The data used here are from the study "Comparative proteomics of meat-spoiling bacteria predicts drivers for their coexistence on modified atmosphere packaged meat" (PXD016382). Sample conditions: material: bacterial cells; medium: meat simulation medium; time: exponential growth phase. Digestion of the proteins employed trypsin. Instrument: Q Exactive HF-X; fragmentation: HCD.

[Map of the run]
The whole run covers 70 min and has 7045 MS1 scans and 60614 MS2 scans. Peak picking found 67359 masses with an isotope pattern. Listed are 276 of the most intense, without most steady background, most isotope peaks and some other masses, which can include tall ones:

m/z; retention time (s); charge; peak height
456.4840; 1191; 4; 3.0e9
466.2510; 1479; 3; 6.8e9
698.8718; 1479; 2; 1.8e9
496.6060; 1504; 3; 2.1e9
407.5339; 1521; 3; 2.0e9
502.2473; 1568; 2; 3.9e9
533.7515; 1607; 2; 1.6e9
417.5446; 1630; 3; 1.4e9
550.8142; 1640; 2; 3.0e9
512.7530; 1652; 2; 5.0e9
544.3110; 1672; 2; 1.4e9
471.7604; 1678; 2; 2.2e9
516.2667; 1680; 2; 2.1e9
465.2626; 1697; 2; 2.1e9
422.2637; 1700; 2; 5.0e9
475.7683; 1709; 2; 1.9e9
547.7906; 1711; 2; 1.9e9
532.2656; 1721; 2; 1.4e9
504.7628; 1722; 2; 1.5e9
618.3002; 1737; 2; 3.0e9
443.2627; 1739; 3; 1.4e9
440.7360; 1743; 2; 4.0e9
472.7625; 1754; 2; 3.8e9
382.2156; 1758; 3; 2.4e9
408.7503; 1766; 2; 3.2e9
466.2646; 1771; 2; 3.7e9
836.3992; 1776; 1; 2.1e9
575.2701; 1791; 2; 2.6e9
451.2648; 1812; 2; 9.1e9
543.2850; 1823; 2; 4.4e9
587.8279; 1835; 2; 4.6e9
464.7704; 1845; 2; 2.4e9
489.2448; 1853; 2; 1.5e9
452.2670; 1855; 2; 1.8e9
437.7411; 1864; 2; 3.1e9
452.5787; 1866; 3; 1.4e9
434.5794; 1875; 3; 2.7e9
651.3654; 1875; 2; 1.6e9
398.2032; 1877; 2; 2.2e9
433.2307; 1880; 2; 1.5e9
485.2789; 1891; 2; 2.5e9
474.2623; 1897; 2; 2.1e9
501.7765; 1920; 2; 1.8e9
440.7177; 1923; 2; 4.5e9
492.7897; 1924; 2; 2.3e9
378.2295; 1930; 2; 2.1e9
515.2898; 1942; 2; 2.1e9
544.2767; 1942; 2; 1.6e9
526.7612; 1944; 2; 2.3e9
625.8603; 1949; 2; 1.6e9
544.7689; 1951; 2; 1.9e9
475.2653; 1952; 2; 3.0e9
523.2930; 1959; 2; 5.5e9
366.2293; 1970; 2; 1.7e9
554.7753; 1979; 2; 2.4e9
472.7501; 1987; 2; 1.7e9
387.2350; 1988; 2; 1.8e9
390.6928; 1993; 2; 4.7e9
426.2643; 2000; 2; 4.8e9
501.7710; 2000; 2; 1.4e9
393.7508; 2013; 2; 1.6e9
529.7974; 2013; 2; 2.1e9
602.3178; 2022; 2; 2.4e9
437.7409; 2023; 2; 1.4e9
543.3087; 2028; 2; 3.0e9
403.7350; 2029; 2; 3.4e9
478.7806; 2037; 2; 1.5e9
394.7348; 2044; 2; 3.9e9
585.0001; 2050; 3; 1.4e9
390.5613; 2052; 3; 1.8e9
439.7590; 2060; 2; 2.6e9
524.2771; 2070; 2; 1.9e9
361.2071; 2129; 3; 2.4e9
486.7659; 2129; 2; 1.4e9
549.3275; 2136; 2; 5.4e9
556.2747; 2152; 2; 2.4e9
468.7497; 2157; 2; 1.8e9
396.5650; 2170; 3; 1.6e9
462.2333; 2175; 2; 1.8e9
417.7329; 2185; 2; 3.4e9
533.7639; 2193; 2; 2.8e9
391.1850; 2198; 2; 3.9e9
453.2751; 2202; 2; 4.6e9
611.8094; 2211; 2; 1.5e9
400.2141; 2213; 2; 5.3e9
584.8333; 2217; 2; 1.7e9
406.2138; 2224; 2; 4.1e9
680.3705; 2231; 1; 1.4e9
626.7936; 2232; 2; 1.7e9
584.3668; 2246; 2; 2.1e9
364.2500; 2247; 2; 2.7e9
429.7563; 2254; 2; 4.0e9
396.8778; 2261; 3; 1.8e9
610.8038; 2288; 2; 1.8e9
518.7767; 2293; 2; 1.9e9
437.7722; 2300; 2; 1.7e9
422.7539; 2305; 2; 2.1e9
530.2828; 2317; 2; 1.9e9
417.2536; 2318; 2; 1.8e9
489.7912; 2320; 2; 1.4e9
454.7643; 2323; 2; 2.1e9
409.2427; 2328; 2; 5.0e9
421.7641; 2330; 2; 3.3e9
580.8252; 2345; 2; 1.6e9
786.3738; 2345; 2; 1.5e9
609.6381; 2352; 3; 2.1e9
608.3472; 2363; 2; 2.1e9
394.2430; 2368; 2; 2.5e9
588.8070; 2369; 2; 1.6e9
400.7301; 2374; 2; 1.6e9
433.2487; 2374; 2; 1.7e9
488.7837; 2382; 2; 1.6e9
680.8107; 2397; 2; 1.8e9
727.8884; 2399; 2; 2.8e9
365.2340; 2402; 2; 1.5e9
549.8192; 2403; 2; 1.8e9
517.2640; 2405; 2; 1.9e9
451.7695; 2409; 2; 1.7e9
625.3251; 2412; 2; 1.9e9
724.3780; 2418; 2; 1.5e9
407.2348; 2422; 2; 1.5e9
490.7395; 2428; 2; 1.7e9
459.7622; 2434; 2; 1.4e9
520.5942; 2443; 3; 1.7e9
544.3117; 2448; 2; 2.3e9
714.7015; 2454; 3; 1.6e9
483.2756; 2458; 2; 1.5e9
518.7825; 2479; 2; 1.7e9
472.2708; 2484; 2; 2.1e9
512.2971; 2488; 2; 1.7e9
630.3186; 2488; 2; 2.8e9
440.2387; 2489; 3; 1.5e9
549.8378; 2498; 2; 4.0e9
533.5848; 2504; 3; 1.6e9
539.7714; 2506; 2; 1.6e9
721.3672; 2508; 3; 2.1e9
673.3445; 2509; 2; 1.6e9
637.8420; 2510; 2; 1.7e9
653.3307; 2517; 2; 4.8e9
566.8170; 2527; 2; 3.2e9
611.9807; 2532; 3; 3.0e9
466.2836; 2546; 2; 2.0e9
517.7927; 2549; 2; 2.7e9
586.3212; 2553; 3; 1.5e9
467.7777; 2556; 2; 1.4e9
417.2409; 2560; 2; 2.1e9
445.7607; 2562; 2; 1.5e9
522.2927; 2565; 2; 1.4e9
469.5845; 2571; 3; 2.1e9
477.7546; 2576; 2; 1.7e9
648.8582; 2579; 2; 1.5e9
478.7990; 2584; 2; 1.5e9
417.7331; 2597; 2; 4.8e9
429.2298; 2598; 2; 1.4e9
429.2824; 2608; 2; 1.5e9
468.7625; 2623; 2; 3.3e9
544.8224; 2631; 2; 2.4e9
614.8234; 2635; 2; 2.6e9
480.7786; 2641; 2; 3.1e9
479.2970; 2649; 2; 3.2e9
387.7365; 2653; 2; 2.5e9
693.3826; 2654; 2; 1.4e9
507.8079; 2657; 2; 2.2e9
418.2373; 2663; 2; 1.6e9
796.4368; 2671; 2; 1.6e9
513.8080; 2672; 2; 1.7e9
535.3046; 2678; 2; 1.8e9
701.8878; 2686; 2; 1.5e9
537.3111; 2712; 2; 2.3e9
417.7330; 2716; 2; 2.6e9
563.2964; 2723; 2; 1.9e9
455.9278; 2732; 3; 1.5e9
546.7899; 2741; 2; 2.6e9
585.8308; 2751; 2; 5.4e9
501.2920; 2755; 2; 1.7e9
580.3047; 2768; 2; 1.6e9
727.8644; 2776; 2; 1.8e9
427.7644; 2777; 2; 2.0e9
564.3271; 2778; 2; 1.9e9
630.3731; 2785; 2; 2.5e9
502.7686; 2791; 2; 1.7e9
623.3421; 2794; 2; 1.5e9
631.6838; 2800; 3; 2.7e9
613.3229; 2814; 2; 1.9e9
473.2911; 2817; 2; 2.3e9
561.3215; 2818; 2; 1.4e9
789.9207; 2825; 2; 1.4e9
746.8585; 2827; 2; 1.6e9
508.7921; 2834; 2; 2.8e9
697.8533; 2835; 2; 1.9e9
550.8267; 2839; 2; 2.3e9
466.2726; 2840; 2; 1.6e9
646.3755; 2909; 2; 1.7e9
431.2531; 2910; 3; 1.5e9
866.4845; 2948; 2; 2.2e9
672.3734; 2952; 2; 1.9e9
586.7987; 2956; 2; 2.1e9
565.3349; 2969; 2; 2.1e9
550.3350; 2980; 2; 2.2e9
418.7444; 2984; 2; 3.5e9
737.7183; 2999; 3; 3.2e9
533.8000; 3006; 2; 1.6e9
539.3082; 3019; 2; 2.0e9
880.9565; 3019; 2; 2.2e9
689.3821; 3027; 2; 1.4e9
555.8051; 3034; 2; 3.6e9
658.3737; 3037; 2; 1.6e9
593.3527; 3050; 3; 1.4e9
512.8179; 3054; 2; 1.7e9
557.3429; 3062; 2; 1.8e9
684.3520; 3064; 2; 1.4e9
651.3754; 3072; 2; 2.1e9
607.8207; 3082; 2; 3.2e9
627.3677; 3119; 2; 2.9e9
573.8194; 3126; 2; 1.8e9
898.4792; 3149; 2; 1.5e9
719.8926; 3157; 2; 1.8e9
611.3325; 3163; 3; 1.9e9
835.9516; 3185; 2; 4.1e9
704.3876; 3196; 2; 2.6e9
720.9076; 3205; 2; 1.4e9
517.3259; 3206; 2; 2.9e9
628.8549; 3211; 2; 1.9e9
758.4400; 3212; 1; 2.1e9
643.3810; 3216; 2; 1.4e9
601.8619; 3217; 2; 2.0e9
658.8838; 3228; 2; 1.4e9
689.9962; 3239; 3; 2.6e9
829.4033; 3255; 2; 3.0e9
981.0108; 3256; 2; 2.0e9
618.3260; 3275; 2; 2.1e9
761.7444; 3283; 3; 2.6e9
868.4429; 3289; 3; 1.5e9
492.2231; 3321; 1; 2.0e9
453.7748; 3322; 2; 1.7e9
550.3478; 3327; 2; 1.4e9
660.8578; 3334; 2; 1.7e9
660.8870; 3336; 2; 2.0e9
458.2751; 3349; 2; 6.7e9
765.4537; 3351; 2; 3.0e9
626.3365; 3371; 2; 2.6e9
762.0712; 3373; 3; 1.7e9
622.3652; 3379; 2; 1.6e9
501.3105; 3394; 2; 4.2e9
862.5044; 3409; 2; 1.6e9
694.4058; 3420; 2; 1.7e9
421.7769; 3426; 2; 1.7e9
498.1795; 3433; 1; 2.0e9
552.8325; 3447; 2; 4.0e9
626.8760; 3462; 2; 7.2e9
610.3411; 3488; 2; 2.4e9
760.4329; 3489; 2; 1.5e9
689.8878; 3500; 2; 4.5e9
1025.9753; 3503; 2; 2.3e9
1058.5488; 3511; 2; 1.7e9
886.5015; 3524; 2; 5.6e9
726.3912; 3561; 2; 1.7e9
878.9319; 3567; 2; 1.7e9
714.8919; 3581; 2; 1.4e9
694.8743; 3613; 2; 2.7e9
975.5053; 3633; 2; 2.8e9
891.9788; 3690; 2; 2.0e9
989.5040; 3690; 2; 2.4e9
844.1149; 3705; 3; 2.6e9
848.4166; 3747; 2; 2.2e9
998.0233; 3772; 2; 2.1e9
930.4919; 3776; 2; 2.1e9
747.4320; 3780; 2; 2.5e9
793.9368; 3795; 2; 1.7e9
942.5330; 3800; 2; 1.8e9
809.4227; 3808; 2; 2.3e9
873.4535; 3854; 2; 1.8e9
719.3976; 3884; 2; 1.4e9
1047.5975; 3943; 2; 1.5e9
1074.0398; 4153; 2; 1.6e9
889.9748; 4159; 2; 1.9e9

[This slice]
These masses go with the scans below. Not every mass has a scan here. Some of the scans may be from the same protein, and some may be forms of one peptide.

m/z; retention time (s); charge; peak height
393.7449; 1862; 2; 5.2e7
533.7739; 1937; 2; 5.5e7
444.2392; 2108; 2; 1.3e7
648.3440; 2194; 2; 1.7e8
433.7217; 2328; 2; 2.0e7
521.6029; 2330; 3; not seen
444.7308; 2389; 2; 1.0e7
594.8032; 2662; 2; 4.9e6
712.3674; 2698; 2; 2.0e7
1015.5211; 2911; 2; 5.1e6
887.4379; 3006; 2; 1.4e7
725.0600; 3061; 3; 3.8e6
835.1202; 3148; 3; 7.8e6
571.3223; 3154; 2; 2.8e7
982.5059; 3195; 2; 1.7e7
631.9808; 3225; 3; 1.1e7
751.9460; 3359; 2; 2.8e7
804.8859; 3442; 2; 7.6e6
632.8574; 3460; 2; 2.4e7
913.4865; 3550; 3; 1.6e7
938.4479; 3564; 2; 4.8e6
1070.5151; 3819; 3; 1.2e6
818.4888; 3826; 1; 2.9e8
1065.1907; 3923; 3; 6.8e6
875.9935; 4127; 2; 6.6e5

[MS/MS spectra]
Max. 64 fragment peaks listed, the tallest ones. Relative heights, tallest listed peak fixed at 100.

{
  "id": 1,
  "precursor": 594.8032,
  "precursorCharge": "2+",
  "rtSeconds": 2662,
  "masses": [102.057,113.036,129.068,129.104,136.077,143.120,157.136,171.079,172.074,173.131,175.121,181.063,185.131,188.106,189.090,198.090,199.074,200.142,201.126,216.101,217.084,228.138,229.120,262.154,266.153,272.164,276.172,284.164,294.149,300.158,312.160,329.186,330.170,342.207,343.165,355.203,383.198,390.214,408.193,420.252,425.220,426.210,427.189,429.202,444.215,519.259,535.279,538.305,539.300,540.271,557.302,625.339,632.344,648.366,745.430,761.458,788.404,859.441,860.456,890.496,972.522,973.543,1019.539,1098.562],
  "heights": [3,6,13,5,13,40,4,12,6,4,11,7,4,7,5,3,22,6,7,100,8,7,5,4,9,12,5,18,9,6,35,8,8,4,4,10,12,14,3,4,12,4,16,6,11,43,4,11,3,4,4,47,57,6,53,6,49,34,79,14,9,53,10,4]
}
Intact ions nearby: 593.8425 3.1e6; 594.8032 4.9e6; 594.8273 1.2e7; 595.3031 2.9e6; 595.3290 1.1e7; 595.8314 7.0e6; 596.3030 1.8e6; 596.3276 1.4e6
Ranking:
1) ESLAYSIYSR	probable
From: FIG001621: Zinc protease (C122C_0476, A0ABP2B3C5)
Fragment matches:
175.121  y1
262.154  y2
425.220  y3
538.305  y4
625.339  y5
788.404  y6
859.441  y7
972.522  y8
217.084  b2
330.170  b3
408.193  y3-NH3
199.074  b2-H2O
312.160  b3-H2O
383.198  b4-H2O
102.057  a1
189.090  a2
272.164  internal SLA
136.077  imm. Y

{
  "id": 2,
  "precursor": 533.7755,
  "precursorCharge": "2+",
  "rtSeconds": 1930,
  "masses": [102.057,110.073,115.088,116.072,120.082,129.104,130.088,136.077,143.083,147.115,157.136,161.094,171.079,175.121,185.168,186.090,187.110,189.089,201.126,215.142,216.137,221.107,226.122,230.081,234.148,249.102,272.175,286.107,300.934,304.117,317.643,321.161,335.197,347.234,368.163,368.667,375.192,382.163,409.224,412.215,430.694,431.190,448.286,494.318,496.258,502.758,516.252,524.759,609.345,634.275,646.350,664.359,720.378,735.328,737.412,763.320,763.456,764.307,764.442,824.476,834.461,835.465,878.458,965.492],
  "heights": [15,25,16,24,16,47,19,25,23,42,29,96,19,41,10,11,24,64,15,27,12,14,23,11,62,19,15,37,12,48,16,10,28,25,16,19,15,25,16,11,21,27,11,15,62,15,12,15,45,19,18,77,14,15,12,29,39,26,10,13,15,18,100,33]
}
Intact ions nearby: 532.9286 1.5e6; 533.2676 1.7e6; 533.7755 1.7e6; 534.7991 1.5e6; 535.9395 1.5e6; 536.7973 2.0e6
Ranking:
1) TSDVESLTSK	confident
From: FIG001621: Zinc protease (C122C_0476, A0ABP2B3C5)
Fragment matches:
147.115  y1
234.148  y2
335.197  y3
448.286  y4
664.359  y6
878.458  y8
965.492  y9
189.089  b2
304.117  b3
129.104  y1-H2O
130.088  y1-NH3
216.137  y2-H2O
646.350  y6-H2O
171.079  b2-H2O
286.107  b3-H2O
161.094  a2
102.057  imm. E

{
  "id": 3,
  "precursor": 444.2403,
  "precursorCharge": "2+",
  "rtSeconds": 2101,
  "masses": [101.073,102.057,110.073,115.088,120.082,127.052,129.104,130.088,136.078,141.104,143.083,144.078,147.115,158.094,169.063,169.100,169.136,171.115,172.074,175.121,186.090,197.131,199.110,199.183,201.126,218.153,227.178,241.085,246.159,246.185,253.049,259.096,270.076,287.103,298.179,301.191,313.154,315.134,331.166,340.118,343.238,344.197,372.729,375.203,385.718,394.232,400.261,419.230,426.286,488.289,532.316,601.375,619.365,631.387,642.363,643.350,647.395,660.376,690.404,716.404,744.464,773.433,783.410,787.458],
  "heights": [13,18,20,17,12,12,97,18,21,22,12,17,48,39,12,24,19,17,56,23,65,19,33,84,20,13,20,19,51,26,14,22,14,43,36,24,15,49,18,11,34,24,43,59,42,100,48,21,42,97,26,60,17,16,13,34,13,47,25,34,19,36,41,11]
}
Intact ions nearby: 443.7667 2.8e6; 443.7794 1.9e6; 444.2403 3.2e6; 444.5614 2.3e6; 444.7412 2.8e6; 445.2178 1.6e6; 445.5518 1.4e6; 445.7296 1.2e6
Ranking:
1) NGDILEAR	confident
From: Class Ib ribonucleoside-diphosphate reductase assembly flavoprotein NrdI (C122C_0211, A0A9Q3SXQ7)
Fragment matches:
175.121  y1
246.159  y2
375.203  y3
488.289  y4
601.375  y5
301.191  y5++
716.404  y6
172.074  b2
287.103  b3
158.094  y1-NH3
270.076  b3-NH3
144.078  a2
102.057  imm. E

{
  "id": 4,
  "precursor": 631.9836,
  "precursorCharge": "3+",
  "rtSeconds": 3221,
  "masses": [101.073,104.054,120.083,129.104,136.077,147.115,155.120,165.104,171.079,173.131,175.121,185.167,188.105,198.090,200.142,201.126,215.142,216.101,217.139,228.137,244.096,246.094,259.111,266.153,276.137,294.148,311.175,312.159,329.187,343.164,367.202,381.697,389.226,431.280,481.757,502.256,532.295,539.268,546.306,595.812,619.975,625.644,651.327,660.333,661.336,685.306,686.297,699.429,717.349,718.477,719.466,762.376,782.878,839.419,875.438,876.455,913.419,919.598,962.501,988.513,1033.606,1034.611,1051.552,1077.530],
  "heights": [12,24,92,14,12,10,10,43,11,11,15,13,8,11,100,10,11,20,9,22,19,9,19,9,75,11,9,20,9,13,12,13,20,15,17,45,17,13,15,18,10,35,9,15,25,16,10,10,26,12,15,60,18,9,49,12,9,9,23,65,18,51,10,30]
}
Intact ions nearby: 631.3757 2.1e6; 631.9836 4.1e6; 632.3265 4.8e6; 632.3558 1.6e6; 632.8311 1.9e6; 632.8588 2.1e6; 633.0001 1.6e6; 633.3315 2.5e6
Ranking:
1) QSLMNELDSLTDDKQR selected as M+1	confident
From: FIG001621: Zinc protease (C122C_0476, A0ABP2B3C5)
Fragment matches:
175.121  y1
431.280  y3
546.306  y4
661.336  y5
762.376  y6
381.697  y6++
962.501  y8
481.757  y8++
1077.530  y9
539.268  y9++
595.812  y10++
660.333  y11++
717.349  y12++
782.878  y13++
839.419  y14++
216.101  b2
329.187  b3
651.327  y11-H2O++
198.090  b2-H2O
311.175  b3-H2O
312.159  b3-NH3
685.306  b6-H2O
913.419  b8-H2O
101.073  a1
188.105  a2
625.644  precursor-H2O+++
104.054  imm. M

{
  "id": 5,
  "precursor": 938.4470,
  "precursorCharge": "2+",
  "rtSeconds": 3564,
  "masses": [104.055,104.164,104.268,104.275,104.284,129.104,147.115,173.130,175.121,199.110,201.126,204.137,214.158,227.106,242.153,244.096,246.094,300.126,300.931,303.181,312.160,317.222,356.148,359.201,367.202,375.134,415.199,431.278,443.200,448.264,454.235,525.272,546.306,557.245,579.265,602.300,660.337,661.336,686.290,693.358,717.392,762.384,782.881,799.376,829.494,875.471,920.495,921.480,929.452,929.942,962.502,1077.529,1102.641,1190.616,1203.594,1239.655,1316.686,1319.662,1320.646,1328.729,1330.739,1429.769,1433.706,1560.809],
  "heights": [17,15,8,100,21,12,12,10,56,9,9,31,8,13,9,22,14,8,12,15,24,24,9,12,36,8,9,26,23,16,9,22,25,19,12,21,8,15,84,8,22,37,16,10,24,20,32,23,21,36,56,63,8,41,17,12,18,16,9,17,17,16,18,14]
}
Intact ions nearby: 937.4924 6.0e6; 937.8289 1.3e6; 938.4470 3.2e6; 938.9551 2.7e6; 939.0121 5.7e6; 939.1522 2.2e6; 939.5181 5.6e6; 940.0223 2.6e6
Ranking:
1) [Gln->pyro-Glu]-QSLMNELDSLTDDKQR	probable
From: FIG001621: Zinc protease (C122C_0476, A0ABP2B3C5)
Fragment matches:
175.121  y1
303.181  y2
431.278  y3
546.306  y4
661.336  y5
762.384  y6
875.471  y7
962.502  y8
1077.529  y9
1190.616  y10
1319.662  y11
660.337  y11++
1433.706  y12
782.881  y13++
312.160  b3
443.200  b4
557.245  b5
686.290  b6
799.376  b7
929.452  precursor-H2O++
929.942  precursor-NH3++
173.130  internal SL-CO
201.126  internal SL
244.096  internal NE
246.094  internal MN
104.055  imm. M

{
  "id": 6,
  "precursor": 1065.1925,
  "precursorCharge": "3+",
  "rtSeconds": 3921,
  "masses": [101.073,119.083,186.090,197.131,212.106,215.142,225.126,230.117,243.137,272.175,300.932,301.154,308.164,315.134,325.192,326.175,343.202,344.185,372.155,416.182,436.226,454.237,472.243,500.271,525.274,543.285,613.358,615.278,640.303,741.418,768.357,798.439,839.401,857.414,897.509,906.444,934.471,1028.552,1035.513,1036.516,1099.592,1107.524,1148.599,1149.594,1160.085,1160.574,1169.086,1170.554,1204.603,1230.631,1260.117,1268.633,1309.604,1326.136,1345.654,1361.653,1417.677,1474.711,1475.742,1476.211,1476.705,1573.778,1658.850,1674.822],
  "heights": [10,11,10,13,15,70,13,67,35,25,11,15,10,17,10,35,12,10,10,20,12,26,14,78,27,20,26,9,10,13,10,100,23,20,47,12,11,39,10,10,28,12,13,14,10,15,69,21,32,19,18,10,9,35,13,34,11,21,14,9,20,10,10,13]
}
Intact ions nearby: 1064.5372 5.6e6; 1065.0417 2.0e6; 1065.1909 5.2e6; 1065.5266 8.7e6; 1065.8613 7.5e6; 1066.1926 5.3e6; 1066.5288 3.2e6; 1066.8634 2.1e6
Ranking:
1) EITQADQAPELWHTVEDMAMVGQLPMPR	confident
From: Protease HtpX homolog (htpX, A0A9Q3XW13)
Fragment matches:
272.175  y2
500.271  y4
613.358  y5
741.418  y6
798.439  y7
897.509  y8
1028.552  y9
1099.592  y10
1230.631  y11
1345.654  y12
1474.711  y13
1573.778  y14
1674.822  y15
906.444  y16++
1169.086  y20++
1204.603  y21++
1268.633  y22++
1326.136  y23++
1361.653  y24++
1476.211  y26++
243.137  b2
344.185  b3
472.243  b4
543.285  b5
857.414  b8
1160.085  y20-H2O++
1160.574  y20-NH3++
1260.117  y22-NH3++
225.126  b2-H2O
326.175  b3-H2O
454.237  b4-H2O
525.274  b5-H2O
640.303  b6-H2O
768.357  b7-H2O
839.401  b8-H2O
215.142  a2
186.090  internal GQ
212.106  internal TQ-H2O
230.117  internal TQ
301.154  internal TQA
315.134  internal QAD
325.192  internal ITQ-H2O
343.202  internal ITQ
416.182  internal TQAD
101.073  imm. Q
1476.705  y26++ isotope

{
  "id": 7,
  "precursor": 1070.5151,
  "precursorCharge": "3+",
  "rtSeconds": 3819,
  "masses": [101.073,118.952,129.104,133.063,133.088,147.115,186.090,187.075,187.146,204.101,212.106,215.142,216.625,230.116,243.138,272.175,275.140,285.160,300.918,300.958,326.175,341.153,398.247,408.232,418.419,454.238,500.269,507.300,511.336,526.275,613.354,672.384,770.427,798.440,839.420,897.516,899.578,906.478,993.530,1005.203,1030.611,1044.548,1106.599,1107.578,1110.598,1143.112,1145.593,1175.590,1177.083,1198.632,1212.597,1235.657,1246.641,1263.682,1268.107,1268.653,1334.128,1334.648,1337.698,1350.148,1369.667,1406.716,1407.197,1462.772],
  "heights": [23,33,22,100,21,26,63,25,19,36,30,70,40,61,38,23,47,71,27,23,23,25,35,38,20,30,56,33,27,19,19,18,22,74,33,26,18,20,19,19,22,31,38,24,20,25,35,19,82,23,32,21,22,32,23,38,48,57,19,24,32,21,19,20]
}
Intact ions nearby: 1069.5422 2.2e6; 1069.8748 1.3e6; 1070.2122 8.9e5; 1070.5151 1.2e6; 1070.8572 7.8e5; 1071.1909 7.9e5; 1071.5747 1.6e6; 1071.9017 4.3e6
Compared with scan 6, this peptide measures about 15.97 Da heavier. Shared peaks include scan 6's b2, y2, y4, y5, y7 and y8. Moved by the same mass, divided by the ion's charge: that scan's y20++ to 1177.083, y21++ to 1212.597, y23++ to 1334.128, y24++ to 1369.667.
Ranking:
1) EITQADQAPELWHTVEDMAM[Oxidation]VGQLPMPR	probable
From: Protease HtpX homolog (htpX, A0A9Q3XW13)
Fragment matches:
272.175  y2
500.269  y4
613.354  y5
798.440  y7
897.516  y8
1044.548  y9
1246.641  y11
1177.083  y20++
1212.597  y21++
1334.128  y23++
1369.667  y24++
243.138  b2
1268.107  y22-NH3++
326.175  b3-H2O
454.238  b4-H2O
215.142  a2
285.160  internal VGQ
398.247  internal VGQL
526.275  internal PELW
101.073  imm. Q

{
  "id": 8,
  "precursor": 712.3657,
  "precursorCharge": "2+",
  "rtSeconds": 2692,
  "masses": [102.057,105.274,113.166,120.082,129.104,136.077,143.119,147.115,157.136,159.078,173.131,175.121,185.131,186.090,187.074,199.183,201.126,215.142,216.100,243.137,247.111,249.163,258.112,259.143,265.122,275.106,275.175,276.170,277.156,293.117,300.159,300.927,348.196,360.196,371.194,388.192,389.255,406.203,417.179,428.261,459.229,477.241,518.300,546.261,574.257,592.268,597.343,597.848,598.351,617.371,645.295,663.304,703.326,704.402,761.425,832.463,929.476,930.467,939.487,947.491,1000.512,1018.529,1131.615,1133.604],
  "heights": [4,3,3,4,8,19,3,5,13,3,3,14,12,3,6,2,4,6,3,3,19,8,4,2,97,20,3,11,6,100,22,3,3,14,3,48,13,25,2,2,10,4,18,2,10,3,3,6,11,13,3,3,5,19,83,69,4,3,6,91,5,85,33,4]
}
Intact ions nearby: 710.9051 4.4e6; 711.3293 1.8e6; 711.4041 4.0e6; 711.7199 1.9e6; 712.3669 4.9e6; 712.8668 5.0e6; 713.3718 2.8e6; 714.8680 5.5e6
Ranking:
1) EYLADAGSVELTR	confident
From: Protease HtpX homolog (htpX, A0A9Q3XW13)
Fragment matches:
175.121  y1
276.170  y2
389.255  y3
518.300  y4
617.371  y5
704.402  y6
761.425  y7
832.463  y8
947.491  y9
1018.529  y10
1131.615  y11
293.117  b2
406.203  b3
477.241  b4
592.268  b5
663.304  b6
259.143  y2-NH3
929.476  y9-H2O
930.467  y9-NH3
1000.512  y10-H2O
275.106  b2-H2O
388.192  b3-H2O
459.229  b4-H2O
574.257  b5-H2O
645.295  b6-H2O
102.057  a1
265.122  a2
157.136  internal LA-CO
159.078  internal AD-CO
185.131  internal LA
187.074  internal AD
215.142  internal LT
216.100  internal AGS
243.137  internal EL
249.163  internal YL-CO
258.112  internal ADA
277.156  internal YL
300.159  internal LAD
348.196  internal YLA
136.077  imm. Y

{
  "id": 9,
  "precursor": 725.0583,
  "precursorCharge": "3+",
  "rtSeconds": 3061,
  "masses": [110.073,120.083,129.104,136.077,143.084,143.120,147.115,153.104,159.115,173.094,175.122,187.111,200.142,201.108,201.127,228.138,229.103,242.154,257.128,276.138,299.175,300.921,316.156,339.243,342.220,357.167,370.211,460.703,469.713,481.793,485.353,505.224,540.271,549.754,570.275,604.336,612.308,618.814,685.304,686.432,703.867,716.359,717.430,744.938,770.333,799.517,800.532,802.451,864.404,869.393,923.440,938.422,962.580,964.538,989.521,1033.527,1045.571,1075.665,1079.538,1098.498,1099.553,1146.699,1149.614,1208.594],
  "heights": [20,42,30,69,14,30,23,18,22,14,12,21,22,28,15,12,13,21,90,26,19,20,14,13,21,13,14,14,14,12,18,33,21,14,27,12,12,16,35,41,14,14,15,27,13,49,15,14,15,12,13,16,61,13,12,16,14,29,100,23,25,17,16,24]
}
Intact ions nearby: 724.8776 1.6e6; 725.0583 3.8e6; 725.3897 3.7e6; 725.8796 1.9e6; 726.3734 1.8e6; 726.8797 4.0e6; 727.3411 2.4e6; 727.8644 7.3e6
Ranking:
1) PMQNVDPSSAALYISNPLKK	confident
From: Protease HtpX homolog (htpX, A0A9Q3XW13)
Fragment matches:
147.115  y1
485.353  y4
686.432  y6
799.517  y7
962.580  y8
481.793  y8++
1075.665  y9
1146.699  y10
744.938  y14++
802.451  y15++
229.103  b2
357.167  b3
570.275  b5
685.304  b6
869.393  b8
1098.498  b11
129.104  y1-H2O
964.538  y18-NH3++
938.422  b9-H2O
201.108  a2
339.243  internal PLK
136.077  imm. Y

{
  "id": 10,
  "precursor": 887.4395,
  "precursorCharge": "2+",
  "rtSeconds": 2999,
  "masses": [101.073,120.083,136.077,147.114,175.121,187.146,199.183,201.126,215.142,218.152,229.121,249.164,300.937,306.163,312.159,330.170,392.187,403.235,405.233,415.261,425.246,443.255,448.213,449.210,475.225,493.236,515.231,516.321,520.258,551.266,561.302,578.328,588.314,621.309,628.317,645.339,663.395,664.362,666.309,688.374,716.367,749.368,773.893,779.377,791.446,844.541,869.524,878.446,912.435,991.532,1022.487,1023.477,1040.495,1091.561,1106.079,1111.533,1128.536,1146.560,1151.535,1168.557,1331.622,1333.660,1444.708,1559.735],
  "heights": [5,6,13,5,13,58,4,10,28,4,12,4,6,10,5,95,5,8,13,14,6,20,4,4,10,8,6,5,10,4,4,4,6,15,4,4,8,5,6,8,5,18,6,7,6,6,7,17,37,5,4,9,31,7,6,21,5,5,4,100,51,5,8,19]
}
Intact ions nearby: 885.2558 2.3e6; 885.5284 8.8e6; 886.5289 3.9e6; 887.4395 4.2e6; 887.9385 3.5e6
Ranking:
1) TIDLYGAQYQTDVMR	confident
From: FIG001621: Zinc protease (C122C_0476, A0ABP2B3C5)
Fragment matches:
175.121  y1
306.163  y2
405.233  y3
520.258  y4
621.309  y5
749.368  y6
912.435  y7
1040.495  y8
1111.533  y9
1168.557  y10
1331.622  y11
666.309  y11++
1444.708  y12
1559.735  y13
215.142  b2
330.170  b3
443.255  b4
448.213  y7-NH3++
1022.487  y8-H2O
1023.477  y8-NH3
1151.535  y10-NH3
312.159  b3-H2O
425.246  b4-H2O
588.314  b5-H2O
716.367  b7-H2O
187.146  a2
415.261  a4
201.126  internal ID-CO
229.121  internal ID
392.187  internal DLY
449.210  internal DLYG
101.073  imm. Q
136.077  imm. Y

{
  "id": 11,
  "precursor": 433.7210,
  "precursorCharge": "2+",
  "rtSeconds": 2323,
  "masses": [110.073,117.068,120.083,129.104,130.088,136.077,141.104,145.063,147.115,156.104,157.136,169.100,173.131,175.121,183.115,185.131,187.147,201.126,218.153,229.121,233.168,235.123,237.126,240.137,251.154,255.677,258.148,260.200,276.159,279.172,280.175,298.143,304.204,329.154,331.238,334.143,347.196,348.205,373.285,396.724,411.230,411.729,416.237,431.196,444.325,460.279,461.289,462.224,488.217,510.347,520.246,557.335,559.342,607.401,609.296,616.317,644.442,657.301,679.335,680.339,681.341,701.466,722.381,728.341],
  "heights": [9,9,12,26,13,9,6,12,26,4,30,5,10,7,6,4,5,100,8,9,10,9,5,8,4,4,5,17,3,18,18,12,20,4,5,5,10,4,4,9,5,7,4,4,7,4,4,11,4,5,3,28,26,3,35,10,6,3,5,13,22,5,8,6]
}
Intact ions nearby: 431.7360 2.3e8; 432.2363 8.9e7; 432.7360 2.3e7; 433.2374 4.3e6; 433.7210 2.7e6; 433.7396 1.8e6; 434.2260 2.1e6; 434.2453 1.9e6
Ranking:
1) GSIFDAEK	confident
From: Class Ib ribonucleoside-diphosphate reductase assembly flavoprotein NrdI (C122C_0211, A0A9Q3SXQ7)
Fragment matches:
147.115  y1
276.159  y2
347.196  y3
462.224  y4
609.296  y5
722.381  y6
145.063  b2
258.148  b3
520.246  b5
129.104  y1-H2O
130.088  y1-NH3
240.137  b3-H2O
117.068  a2
334.143  internal FDA
120.083  imm. F

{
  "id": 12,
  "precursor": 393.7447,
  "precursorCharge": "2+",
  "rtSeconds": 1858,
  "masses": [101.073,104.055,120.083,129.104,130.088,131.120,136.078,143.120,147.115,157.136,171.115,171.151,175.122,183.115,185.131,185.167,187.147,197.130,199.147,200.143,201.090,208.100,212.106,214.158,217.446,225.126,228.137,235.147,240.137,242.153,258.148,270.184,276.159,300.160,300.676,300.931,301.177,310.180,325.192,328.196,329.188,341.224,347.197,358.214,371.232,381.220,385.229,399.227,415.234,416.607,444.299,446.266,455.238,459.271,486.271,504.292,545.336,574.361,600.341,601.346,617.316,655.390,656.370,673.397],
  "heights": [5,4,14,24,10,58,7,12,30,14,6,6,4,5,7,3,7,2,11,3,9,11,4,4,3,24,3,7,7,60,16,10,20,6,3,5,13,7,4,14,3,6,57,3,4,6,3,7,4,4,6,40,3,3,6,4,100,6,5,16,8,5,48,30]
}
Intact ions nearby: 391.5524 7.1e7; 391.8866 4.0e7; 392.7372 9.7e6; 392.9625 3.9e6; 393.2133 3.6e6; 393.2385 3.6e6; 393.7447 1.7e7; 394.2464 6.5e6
Ranking:
1) LQVVAEK	confident
From: Class Ib ribonucleoside-diphosphate reductase assembly flavoprotein NrdI (C122C_0211, A0A9Q3SXQ7)
Fragment matches:
147.115  y1
276.159  y2
347.197  y3
446.266  y4
545.336  y5
673.397  y6
242.153  b2
341.224  b3
129.104  y1-H2O
130.088  y1-NH3
258.148  y2-H2O
329.188  y3-H2O
655.390  y6-H2O
656.370  y6-NH3
328.196  y6-H2O++
225.126  b2-NH3
214.158  a2
385.229  precursor-NH3++
171.151  internal VV-CO
199.147  internal VV
200.143  internal QV-CO
201.090  internal AE
228.137  internal QV
270.184  internal VVA
300.160  internal VAE
399.227  internal VVAE
101.073  imm. Q
Probably co-isolated: GLMAGPGGK (2+, m/z 394.22): b2 171.115, y4 358.214, y5 415.234, y6 486.271, y7 617.316

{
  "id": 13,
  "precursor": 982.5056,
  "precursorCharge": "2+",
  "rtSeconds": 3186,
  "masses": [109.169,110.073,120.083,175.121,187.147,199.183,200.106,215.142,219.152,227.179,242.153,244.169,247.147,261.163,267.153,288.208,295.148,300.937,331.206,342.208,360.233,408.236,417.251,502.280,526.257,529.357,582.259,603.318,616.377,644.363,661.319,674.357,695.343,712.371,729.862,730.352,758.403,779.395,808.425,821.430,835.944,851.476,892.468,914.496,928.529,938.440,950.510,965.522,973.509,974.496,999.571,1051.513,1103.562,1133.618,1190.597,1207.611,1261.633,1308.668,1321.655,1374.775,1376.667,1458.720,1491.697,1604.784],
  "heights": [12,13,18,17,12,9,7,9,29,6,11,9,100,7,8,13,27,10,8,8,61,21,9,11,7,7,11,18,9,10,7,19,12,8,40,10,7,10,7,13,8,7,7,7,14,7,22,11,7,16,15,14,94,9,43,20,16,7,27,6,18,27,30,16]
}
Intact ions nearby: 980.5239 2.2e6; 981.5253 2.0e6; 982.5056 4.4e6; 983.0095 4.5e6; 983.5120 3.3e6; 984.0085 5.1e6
Ranking:
1) VFIIDDASPNAFATGNSPK	confident
From: Protease HtpX homolog (htpX, A0A9Q3XW13)
Fragment matches:
244.169  y2
331.206  y3
603.318  y6
674.357  y7
821.430  y8
892.468  y9
1103.562  y11
1190.597  y12
1261.633  y13
1376.667  y14
1491.697  y15
1604.784  y16
247.147  b2
360.233  b3
219.152  a2
973.509  precursor-H2O++
199.183  internal II-CO
227.179  internal II
261.163  internal FI
342.208  internal IID
120.083  imm. F

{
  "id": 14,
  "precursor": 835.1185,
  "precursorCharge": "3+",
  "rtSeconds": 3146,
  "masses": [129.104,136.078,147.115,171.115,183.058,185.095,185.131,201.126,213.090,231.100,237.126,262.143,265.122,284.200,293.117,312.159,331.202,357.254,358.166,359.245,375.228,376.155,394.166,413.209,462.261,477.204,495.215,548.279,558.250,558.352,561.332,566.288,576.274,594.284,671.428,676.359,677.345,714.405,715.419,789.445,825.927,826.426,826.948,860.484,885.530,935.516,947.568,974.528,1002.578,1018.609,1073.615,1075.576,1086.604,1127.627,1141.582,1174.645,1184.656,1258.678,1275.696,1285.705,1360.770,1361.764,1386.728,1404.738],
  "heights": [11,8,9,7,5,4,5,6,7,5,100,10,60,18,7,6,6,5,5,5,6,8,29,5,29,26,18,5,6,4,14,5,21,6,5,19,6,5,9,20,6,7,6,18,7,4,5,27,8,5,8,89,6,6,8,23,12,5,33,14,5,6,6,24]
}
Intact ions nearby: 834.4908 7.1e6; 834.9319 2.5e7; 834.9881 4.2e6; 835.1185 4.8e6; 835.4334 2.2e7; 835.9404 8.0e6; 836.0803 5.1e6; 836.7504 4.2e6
Ranking:
1) LGSAKPMQNVDPSSAALYISNPLK selected as M+2	probable
From: Protease HtpX homolog (htpX, A0A9Q3XW13)
Fragment matches:
147.115  y1
357.254  y3
947.568  y8
1018.609  y9
1360.770  y13
171.115  b2
1141.582  b11
129.104  y1-H2O
825.927  b17-NH3++
136.078  imm. Y
826.426  b17-NH3++ isotope
1361.764  y13 isotope

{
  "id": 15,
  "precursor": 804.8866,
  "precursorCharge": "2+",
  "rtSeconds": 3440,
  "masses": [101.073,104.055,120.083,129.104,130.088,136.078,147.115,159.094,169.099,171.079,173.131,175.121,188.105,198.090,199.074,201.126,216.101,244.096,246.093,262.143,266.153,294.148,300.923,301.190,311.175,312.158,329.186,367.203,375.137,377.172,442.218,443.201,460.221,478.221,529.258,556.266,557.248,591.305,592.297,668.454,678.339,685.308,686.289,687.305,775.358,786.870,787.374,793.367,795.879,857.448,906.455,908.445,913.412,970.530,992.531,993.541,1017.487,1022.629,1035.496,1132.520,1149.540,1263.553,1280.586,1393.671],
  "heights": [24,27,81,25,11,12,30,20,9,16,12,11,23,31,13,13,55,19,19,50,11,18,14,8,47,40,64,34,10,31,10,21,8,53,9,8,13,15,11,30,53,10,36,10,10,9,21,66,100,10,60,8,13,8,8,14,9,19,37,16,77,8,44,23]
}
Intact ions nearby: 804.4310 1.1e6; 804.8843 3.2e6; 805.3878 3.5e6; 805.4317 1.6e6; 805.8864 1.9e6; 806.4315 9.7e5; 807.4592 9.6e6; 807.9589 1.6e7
Ranking:
1) QSLMNELDSLTDDK	confident
From: FIG001621: Zinc protease (C122C_0476, A0ABP2B3C5)
Fragment matches:
147.115  y1
262.143  y2
377.172  y3
478.221  y4
591.305  y5
678.339  y6
793.367  y7
906.455  y8
1035.496  y9
1149.540  y10
1280.586  y11
1393.671  y12
216.101  b2
329.186  b3
129.104  y1-H2O
130.088  y1-NH3
775.358  y7-H2O
1017.487  y9-H2O
1132.520  y10-NH3
1263.553  y11-NH3
198.090  b2-H2O
199.074  b2-NH3
311.175  b3-H2O
312.158  b3-NH3
442.218  b4-H2O
443.201  b4-NH3
556.266  b5-H2O
557.248  b5-NH3
685.308  b6-H2O
686.289  b6-NH3
101.073  a1
188.105  a2
301.190  a3
795.879  precursor-H2O++
173.131  internal SL-CO
201.126  internal SL
244.096  internal NE
246.093  internal MN
375.137  internal MNE
104.055  imm. M

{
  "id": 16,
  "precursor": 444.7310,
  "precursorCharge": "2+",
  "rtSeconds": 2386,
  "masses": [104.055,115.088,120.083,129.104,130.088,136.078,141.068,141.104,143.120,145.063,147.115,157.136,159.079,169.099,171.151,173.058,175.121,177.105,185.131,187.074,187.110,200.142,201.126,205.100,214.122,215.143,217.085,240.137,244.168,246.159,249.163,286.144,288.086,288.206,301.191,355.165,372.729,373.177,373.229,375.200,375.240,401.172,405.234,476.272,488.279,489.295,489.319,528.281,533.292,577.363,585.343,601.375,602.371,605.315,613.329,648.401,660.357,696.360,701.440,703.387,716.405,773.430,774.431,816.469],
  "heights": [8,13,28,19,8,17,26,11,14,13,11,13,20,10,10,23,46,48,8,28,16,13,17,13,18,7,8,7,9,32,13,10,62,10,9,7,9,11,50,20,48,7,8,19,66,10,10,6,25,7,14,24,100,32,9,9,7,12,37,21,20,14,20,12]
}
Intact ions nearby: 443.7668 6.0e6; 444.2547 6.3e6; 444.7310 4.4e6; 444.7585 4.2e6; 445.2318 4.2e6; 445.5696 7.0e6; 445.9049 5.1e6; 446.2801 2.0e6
Relative to scan 3, the neutral mass is about 0.98 Da heavier. Recurring here: that scan's y1, y2, y3, y5, y5++ and y6. Shifted by that mass: scan 3's b2 to 173.058, b3 to 288.086.
Ranking:
1) N[Deamidated]GDILEAR	confident
From: Class Ib ribonucleoside-diphosphate reductase assembly flavoprotein NrdI (C122C_0211, A0A9Q3SXQ7)
Fragment matches:
175.121  y1
246.159  y2
375.200  y3
601.375  y5
301.191  y5++
716.405  y6
773.430  y7
173.058  b2
288.086  b3
401.172  b4
145.063  a2
373.177  a4
286.144  internal GDI

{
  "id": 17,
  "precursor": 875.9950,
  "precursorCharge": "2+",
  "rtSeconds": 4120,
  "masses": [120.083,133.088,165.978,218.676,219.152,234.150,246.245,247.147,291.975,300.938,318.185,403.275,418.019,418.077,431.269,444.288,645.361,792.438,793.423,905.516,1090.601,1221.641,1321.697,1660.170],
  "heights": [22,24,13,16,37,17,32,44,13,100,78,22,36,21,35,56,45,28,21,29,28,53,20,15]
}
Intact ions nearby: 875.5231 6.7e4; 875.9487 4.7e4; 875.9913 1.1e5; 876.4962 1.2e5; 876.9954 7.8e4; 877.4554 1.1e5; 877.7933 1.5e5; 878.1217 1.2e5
Ranking:
1) FVALVMNALFGGSPLSK	confident
From: FIG001621: Zinc protease (C122C_0476, A0ABP2B3C5)
Fragment matches:
234.150  y2
444.288  y4
645.361  y7
792.438  y8
905.516  y9
1090.601  y11
1221.641  y12
247.147  b2
318.185  b3
431.269  b4
219.152  a2
403.275  a4
120.083  imm. F

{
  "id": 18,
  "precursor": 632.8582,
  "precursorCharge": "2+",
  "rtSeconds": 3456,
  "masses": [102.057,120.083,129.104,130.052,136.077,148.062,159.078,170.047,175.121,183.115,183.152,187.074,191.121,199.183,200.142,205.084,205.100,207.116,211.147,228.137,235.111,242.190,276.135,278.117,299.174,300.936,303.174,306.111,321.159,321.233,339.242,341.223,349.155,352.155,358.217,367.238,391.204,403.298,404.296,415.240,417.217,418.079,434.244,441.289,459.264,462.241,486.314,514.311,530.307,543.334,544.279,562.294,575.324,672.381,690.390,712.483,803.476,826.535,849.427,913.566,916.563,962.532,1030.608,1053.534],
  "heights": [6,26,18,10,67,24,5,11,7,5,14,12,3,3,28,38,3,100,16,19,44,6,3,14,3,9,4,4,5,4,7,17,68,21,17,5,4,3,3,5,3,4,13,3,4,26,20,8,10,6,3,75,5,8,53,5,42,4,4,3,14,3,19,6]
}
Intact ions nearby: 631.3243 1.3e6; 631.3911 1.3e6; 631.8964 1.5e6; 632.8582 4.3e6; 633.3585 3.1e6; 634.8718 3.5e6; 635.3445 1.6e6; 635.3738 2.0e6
Ranking:
1) AYNLIKPLFGE	confident
From: Class Ib ribonucleoside-diphosphate reductase assembly flavoprotein NrdI (C122C_0211, A0A9Q3SXQ7)
Fragment matches:
148.062  y1
205.084  y2
352.155  y3
562.294  y5
690.390  y6
803.476  y7
916.563  y8
1030.608  y9
235.111  b2
349.155  b3
462.241  b4
575.324  b5
913.566  b8
130.052  y1-H2O
187.074  y2-H2O
544.279  y5-H2O
672.381  y6-H2O
207.116  a2
321.159  a3
434.244  a4
183.152  internal PL-CO
200.142  internal NL-CO
205.100  internal FG
211.147  internal PL
228.137  internal NL
242.190  internal IK
278.117  internal YN
339.242  internal IKP
341.223  internal NLI
358.217  internal PLF
391.204  internal YNL
415.240  internal PLFG
486.314  internal KPLF
102.057  imm. E
120.083  imm. F
136.077  imm. Y

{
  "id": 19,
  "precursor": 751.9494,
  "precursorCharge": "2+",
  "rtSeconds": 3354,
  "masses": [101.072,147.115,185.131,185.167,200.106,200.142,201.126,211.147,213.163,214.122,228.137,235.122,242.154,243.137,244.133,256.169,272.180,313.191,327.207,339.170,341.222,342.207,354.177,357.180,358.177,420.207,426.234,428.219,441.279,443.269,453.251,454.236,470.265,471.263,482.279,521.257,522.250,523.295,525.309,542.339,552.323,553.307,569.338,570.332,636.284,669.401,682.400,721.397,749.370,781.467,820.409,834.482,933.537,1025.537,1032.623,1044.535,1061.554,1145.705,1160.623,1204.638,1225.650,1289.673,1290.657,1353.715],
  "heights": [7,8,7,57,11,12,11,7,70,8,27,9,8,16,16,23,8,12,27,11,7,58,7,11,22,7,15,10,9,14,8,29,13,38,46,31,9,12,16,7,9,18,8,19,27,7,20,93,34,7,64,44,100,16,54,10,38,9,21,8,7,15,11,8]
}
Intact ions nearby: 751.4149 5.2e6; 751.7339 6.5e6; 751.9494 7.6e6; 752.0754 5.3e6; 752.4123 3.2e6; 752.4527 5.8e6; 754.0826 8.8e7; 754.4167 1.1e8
Ranking:
1) SGVNLVVLPTTQFK	probable
From: FIG001621: Zinc protease (C122C_0476, A0ABP2B3C5)
Fragment matches:
147.115  y1
523.295  y4
721.397  y6
834.482  y7
1032.623  y9
1145.705  y10
244.133  b3
358.177  b4
471.263  b5
570.332  b6
669.401  b7
453.251  b5-H2O
454.236  b5-NH3
552.323  b6-H2O
553.307  b6-NH3
443.269  a5
542.339  a6
327.207  internal VNL
428.219  internal PTTQ
101.072  imm. Q
Probably co-isolated: VLEVQLAIDTGMGR (2+, m/z 751.42): b2 213.163, b3 342.207, y4 420.207, b4 441.279, y5 521.257, b5 569.338, y6 636.284, y7 749.370, y8 820.409, y10 1061.554, y11 1160.623, y12 1289.673

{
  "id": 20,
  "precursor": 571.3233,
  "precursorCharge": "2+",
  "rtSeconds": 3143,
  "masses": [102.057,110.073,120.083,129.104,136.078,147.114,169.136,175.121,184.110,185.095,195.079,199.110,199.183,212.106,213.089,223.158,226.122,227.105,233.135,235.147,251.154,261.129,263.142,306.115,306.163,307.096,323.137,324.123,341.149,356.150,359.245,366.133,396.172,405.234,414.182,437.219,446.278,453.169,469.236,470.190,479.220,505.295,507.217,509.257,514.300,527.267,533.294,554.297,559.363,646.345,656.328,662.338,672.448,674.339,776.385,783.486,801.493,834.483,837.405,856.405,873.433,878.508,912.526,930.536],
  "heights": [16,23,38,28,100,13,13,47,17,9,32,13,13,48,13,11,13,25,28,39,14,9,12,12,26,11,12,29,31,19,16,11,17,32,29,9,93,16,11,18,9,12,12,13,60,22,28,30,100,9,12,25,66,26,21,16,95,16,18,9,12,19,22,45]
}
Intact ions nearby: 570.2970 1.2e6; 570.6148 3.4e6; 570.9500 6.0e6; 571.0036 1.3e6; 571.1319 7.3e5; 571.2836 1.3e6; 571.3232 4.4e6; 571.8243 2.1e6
Ranking:
1) NPEELISALR	confident
From: Protease HtpX homolog (htpX, A0A9Q3XW13)
Fragment matches:
175.121  y1
359.245  y3
446.278  y4
559.363  y5
672.448  y6
801.493  y7
930.536  y8
514.300  y9++
212.106  b2
341.149  b3
470.190  b4
783.486  y7-H2O
912.526  y8-H2O
505.295  y9-H2O++
195.079  b2-NH3
323.137  b3-H2O
324.123  b3-NH3
453.169  b4-NH3
837.405  b8-NH3
184.110  a2
199.110  internal PE-CO
227.105  internal PE
356.150  internal PEE
469.236  internal PEEL
102.057  imm. E
Probably co-isolated: EFHLFYPNEQVMR (3+, m/z 570.62): y2 306.163, y3 405.234, b3 414.182, b4 527.267, y4 533.294, y5 662.338, b5 674.339, y6 776.385, y7 873.433

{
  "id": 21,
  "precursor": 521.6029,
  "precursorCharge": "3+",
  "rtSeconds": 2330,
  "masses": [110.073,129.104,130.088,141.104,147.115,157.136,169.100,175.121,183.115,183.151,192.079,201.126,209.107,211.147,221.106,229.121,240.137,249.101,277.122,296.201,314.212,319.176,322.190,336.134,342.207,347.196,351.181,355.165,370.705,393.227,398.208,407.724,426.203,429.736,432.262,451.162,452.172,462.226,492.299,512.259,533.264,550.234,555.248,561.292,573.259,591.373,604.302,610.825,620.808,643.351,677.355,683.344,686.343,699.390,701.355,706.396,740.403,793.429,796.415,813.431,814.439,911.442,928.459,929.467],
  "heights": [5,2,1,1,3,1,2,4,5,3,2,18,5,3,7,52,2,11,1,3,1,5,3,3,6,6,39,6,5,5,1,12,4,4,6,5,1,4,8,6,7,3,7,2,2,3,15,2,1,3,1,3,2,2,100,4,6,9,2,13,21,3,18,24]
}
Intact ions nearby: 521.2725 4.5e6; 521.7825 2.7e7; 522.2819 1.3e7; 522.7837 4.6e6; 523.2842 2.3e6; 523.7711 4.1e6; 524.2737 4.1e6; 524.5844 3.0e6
Ranking:
1) AHLFDTHPPIEER selected as M+1	possible
From: Protease HtpX homolog (htpX, A0A9Q3XW13), if the peptide is right
Fragment matches:
175.121  y1
643.351  y5
740.403  y6
370.705  y6++
620.808  y10++
677.355  y11++
209.107  b2
322.190  b3
110.073  imm. H

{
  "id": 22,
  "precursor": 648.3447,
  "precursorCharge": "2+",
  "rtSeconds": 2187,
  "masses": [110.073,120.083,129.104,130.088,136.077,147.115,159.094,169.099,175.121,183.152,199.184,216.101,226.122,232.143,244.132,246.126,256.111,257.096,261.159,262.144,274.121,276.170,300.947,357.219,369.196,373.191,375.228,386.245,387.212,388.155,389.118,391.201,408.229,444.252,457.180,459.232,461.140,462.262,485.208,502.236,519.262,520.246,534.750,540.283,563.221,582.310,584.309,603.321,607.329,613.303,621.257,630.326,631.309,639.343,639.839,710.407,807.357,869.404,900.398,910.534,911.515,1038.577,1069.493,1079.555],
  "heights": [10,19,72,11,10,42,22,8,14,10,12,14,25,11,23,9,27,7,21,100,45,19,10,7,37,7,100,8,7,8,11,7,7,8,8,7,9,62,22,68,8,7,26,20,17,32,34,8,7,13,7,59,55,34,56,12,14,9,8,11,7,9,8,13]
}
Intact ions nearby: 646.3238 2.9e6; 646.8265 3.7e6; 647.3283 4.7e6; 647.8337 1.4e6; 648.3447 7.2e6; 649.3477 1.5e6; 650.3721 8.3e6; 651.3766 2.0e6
Ranking:
1) QEQSLKPFYR	likely
From: FIG001621: Zinc protease (C122C_0476, A0ABP2B3C5), if the peptide is right
Fragment matches:
175.121  y1
582.310  y4
710.407  y5
1038.577  y8
639.343  precursor-H2O++
639.839  precursor-NH3++
120.083  imm. F
136.077  imm. Y

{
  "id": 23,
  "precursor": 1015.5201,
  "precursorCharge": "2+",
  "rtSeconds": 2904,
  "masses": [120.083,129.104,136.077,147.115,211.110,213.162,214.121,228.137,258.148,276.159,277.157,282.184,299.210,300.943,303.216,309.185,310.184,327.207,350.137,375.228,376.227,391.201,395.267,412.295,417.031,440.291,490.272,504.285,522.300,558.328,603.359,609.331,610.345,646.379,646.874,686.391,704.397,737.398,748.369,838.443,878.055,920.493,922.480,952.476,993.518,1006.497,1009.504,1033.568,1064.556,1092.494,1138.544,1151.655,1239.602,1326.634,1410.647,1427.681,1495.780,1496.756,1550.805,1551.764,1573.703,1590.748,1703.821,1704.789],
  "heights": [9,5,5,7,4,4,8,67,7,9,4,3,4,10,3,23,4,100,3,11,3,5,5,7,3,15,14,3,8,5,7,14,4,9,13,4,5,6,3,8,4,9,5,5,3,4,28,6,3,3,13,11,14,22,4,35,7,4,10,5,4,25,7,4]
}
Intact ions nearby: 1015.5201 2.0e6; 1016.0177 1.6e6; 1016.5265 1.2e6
Ranking:
1) INVLYTSTEGNTQSFVEK	confident
From: Class Ib ribonucleoside-diphosphate reductase assembly flavoprotein NrdI (C122C_0211, A0A9Q3SXQ7)
Fragment matches:
147.115  y1
276.159  y2
375.228  y3
522.300  y4
609.331  y5
737.398  y6
838.443  y7
952.476  y8
1009.504  y9
1138.544  y10
1239.602  y11
1326.634  y12
1427.681  y13
1590.748  y14
1703.821  y15
228.137  b2
327.207  b3
440.291  b4
603.359  b5
129.104  y1-H2O
258.148  y2-H2O
504.285  y4-H2O
1410.647  y13-NH3
211.110  b2-NH3
310.184  b3-NH3
686.391  b6-H2O
299.210  a3
412.295  a4
213.162  internal VL
214.121  internal NV
277.157  internal LY
376.227  internal VLY
490.272  internal NVLY
120.083  imm. F
136.077  imm. Y

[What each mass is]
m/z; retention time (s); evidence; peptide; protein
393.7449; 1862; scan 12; LQVVAEK; Class Ib ribonucleoside-diphosphate reductase assembly flavoprotein NrdI (A0A9Q3SXQ7)
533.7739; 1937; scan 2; TSDVESLTSK; FIG001621: Zinc protease (A0ABP2B3C5)
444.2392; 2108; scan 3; NGDILEAR; Class Ib ribonucleoside-diphosphate reductase assembly flavoprotein NrdI (A0A9Q3SXQ7)
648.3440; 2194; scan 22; QEQSLKPFYR (uncertain); FIG001621: Zinc protease (A0ABP2B3C5), if the peptide is right
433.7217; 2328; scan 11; GSIFDAEK; Class Ib ribonucleoside-diphosphate reductase assembly flavoprotein NrdI (A0A9Q3SXQ7)
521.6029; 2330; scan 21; AHLFDTHPPIEER selected as M+1 (only a guess); htpX, if the peptide is right
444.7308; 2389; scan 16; N[Deamidated]GDILEAR; Class Ib ribonucleoside-diphosphate reductase assembly flavoprotein NrdI (A0A9Q3SXQ7)
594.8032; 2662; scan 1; ESLAYSIYSR; FIG001621: Zinc protease (A0ABP2B3C5)
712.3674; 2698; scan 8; EYLADAGSVELTR; htpX
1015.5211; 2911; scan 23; INVLYTSTEGNTQSFVEK; Class Ib ribonucleoside-diphosphate reductase assembly flavoprotein NrdI (A0A9Q3SXQ7)
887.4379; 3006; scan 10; TIDLYGAQYQTDVMR; FIG001621: Zinc protease (A0ABP2B3C5)
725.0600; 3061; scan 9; PMQNVDPSSAALYISNPLKK; htpX
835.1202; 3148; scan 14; LGSAKPMQNVDPSSAALYISNPLK selected as M+2; htpX
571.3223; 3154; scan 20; NPEELISALR; htpX
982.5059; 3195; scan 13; VFIIDDASPNAFATGNSPK; htpX
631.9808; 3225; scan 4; QSLMNELDSLTDDKQR selected as M+1; FIG001621: Zinc protease (A0ABP2B3C5)
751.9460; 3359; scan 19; SGVNLVVLPTTQFK; FIG001621: Zinc protease (A0ABP2B3C5)
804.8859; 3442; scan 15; QSLMNELDSLTDDK; FIG001621: Zinc protease (A0ABP2B3C5)
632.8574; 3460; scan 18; AYNLIKPLFGE; Class Ib ribonucleoside-diphosphate reductase assembly flavoprotein NrdI (A0A9Q3SXQ7)
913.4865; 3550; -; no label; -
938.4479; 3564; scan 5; [Gln->pyro-Glu]-QSLMNELDSLTDDKQR; FIG001621: Zinc protease (A0ABP2B3C5)
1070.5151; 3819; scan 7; EITQADQAPELWHTVEDMAM[Oxidation]VGQLPMPR; htpX
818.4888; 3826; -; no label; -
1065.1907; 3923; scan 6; EITQADQAPELWHTVEDMAMVGQLPMPR; htpX
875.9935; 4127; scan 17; FVALVMNALFGGSPLSK; FIG001621: Zinc protease (A0ABP2B3C5)

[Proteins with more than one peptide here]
- Scans 1, 2, 4, 5, 10, 15, 17 and 19: 7 peptides of FIG001621: Zinc protease (C122C_0476, A0ABP2B3C5). These scans cover residues 8-21, 66-80, 137-152, 176-185, 273-289 and 298-307 of its 423 residues. Scan 22 may belong here too.
- Scans 3, 11, 12, 16, 18 and 23: 5 peptides of Class Ib ribonucleoside-diphosphate reductase assembly flavoprotein NrdI (C122C_0211, A0A9Q3SXQ7). These scans cover residues 4-36 and 128-146 of its 146 residues.
- Scans 6, 7, 8, 9, 13, 14 and 20: 6 peptides of Protease HtpX homolog (htpX, A0A9Q3XW13). These scans cover residues 73-119, 230-252 and 254-278 of its 299 residues. Scan 21 may belong here too.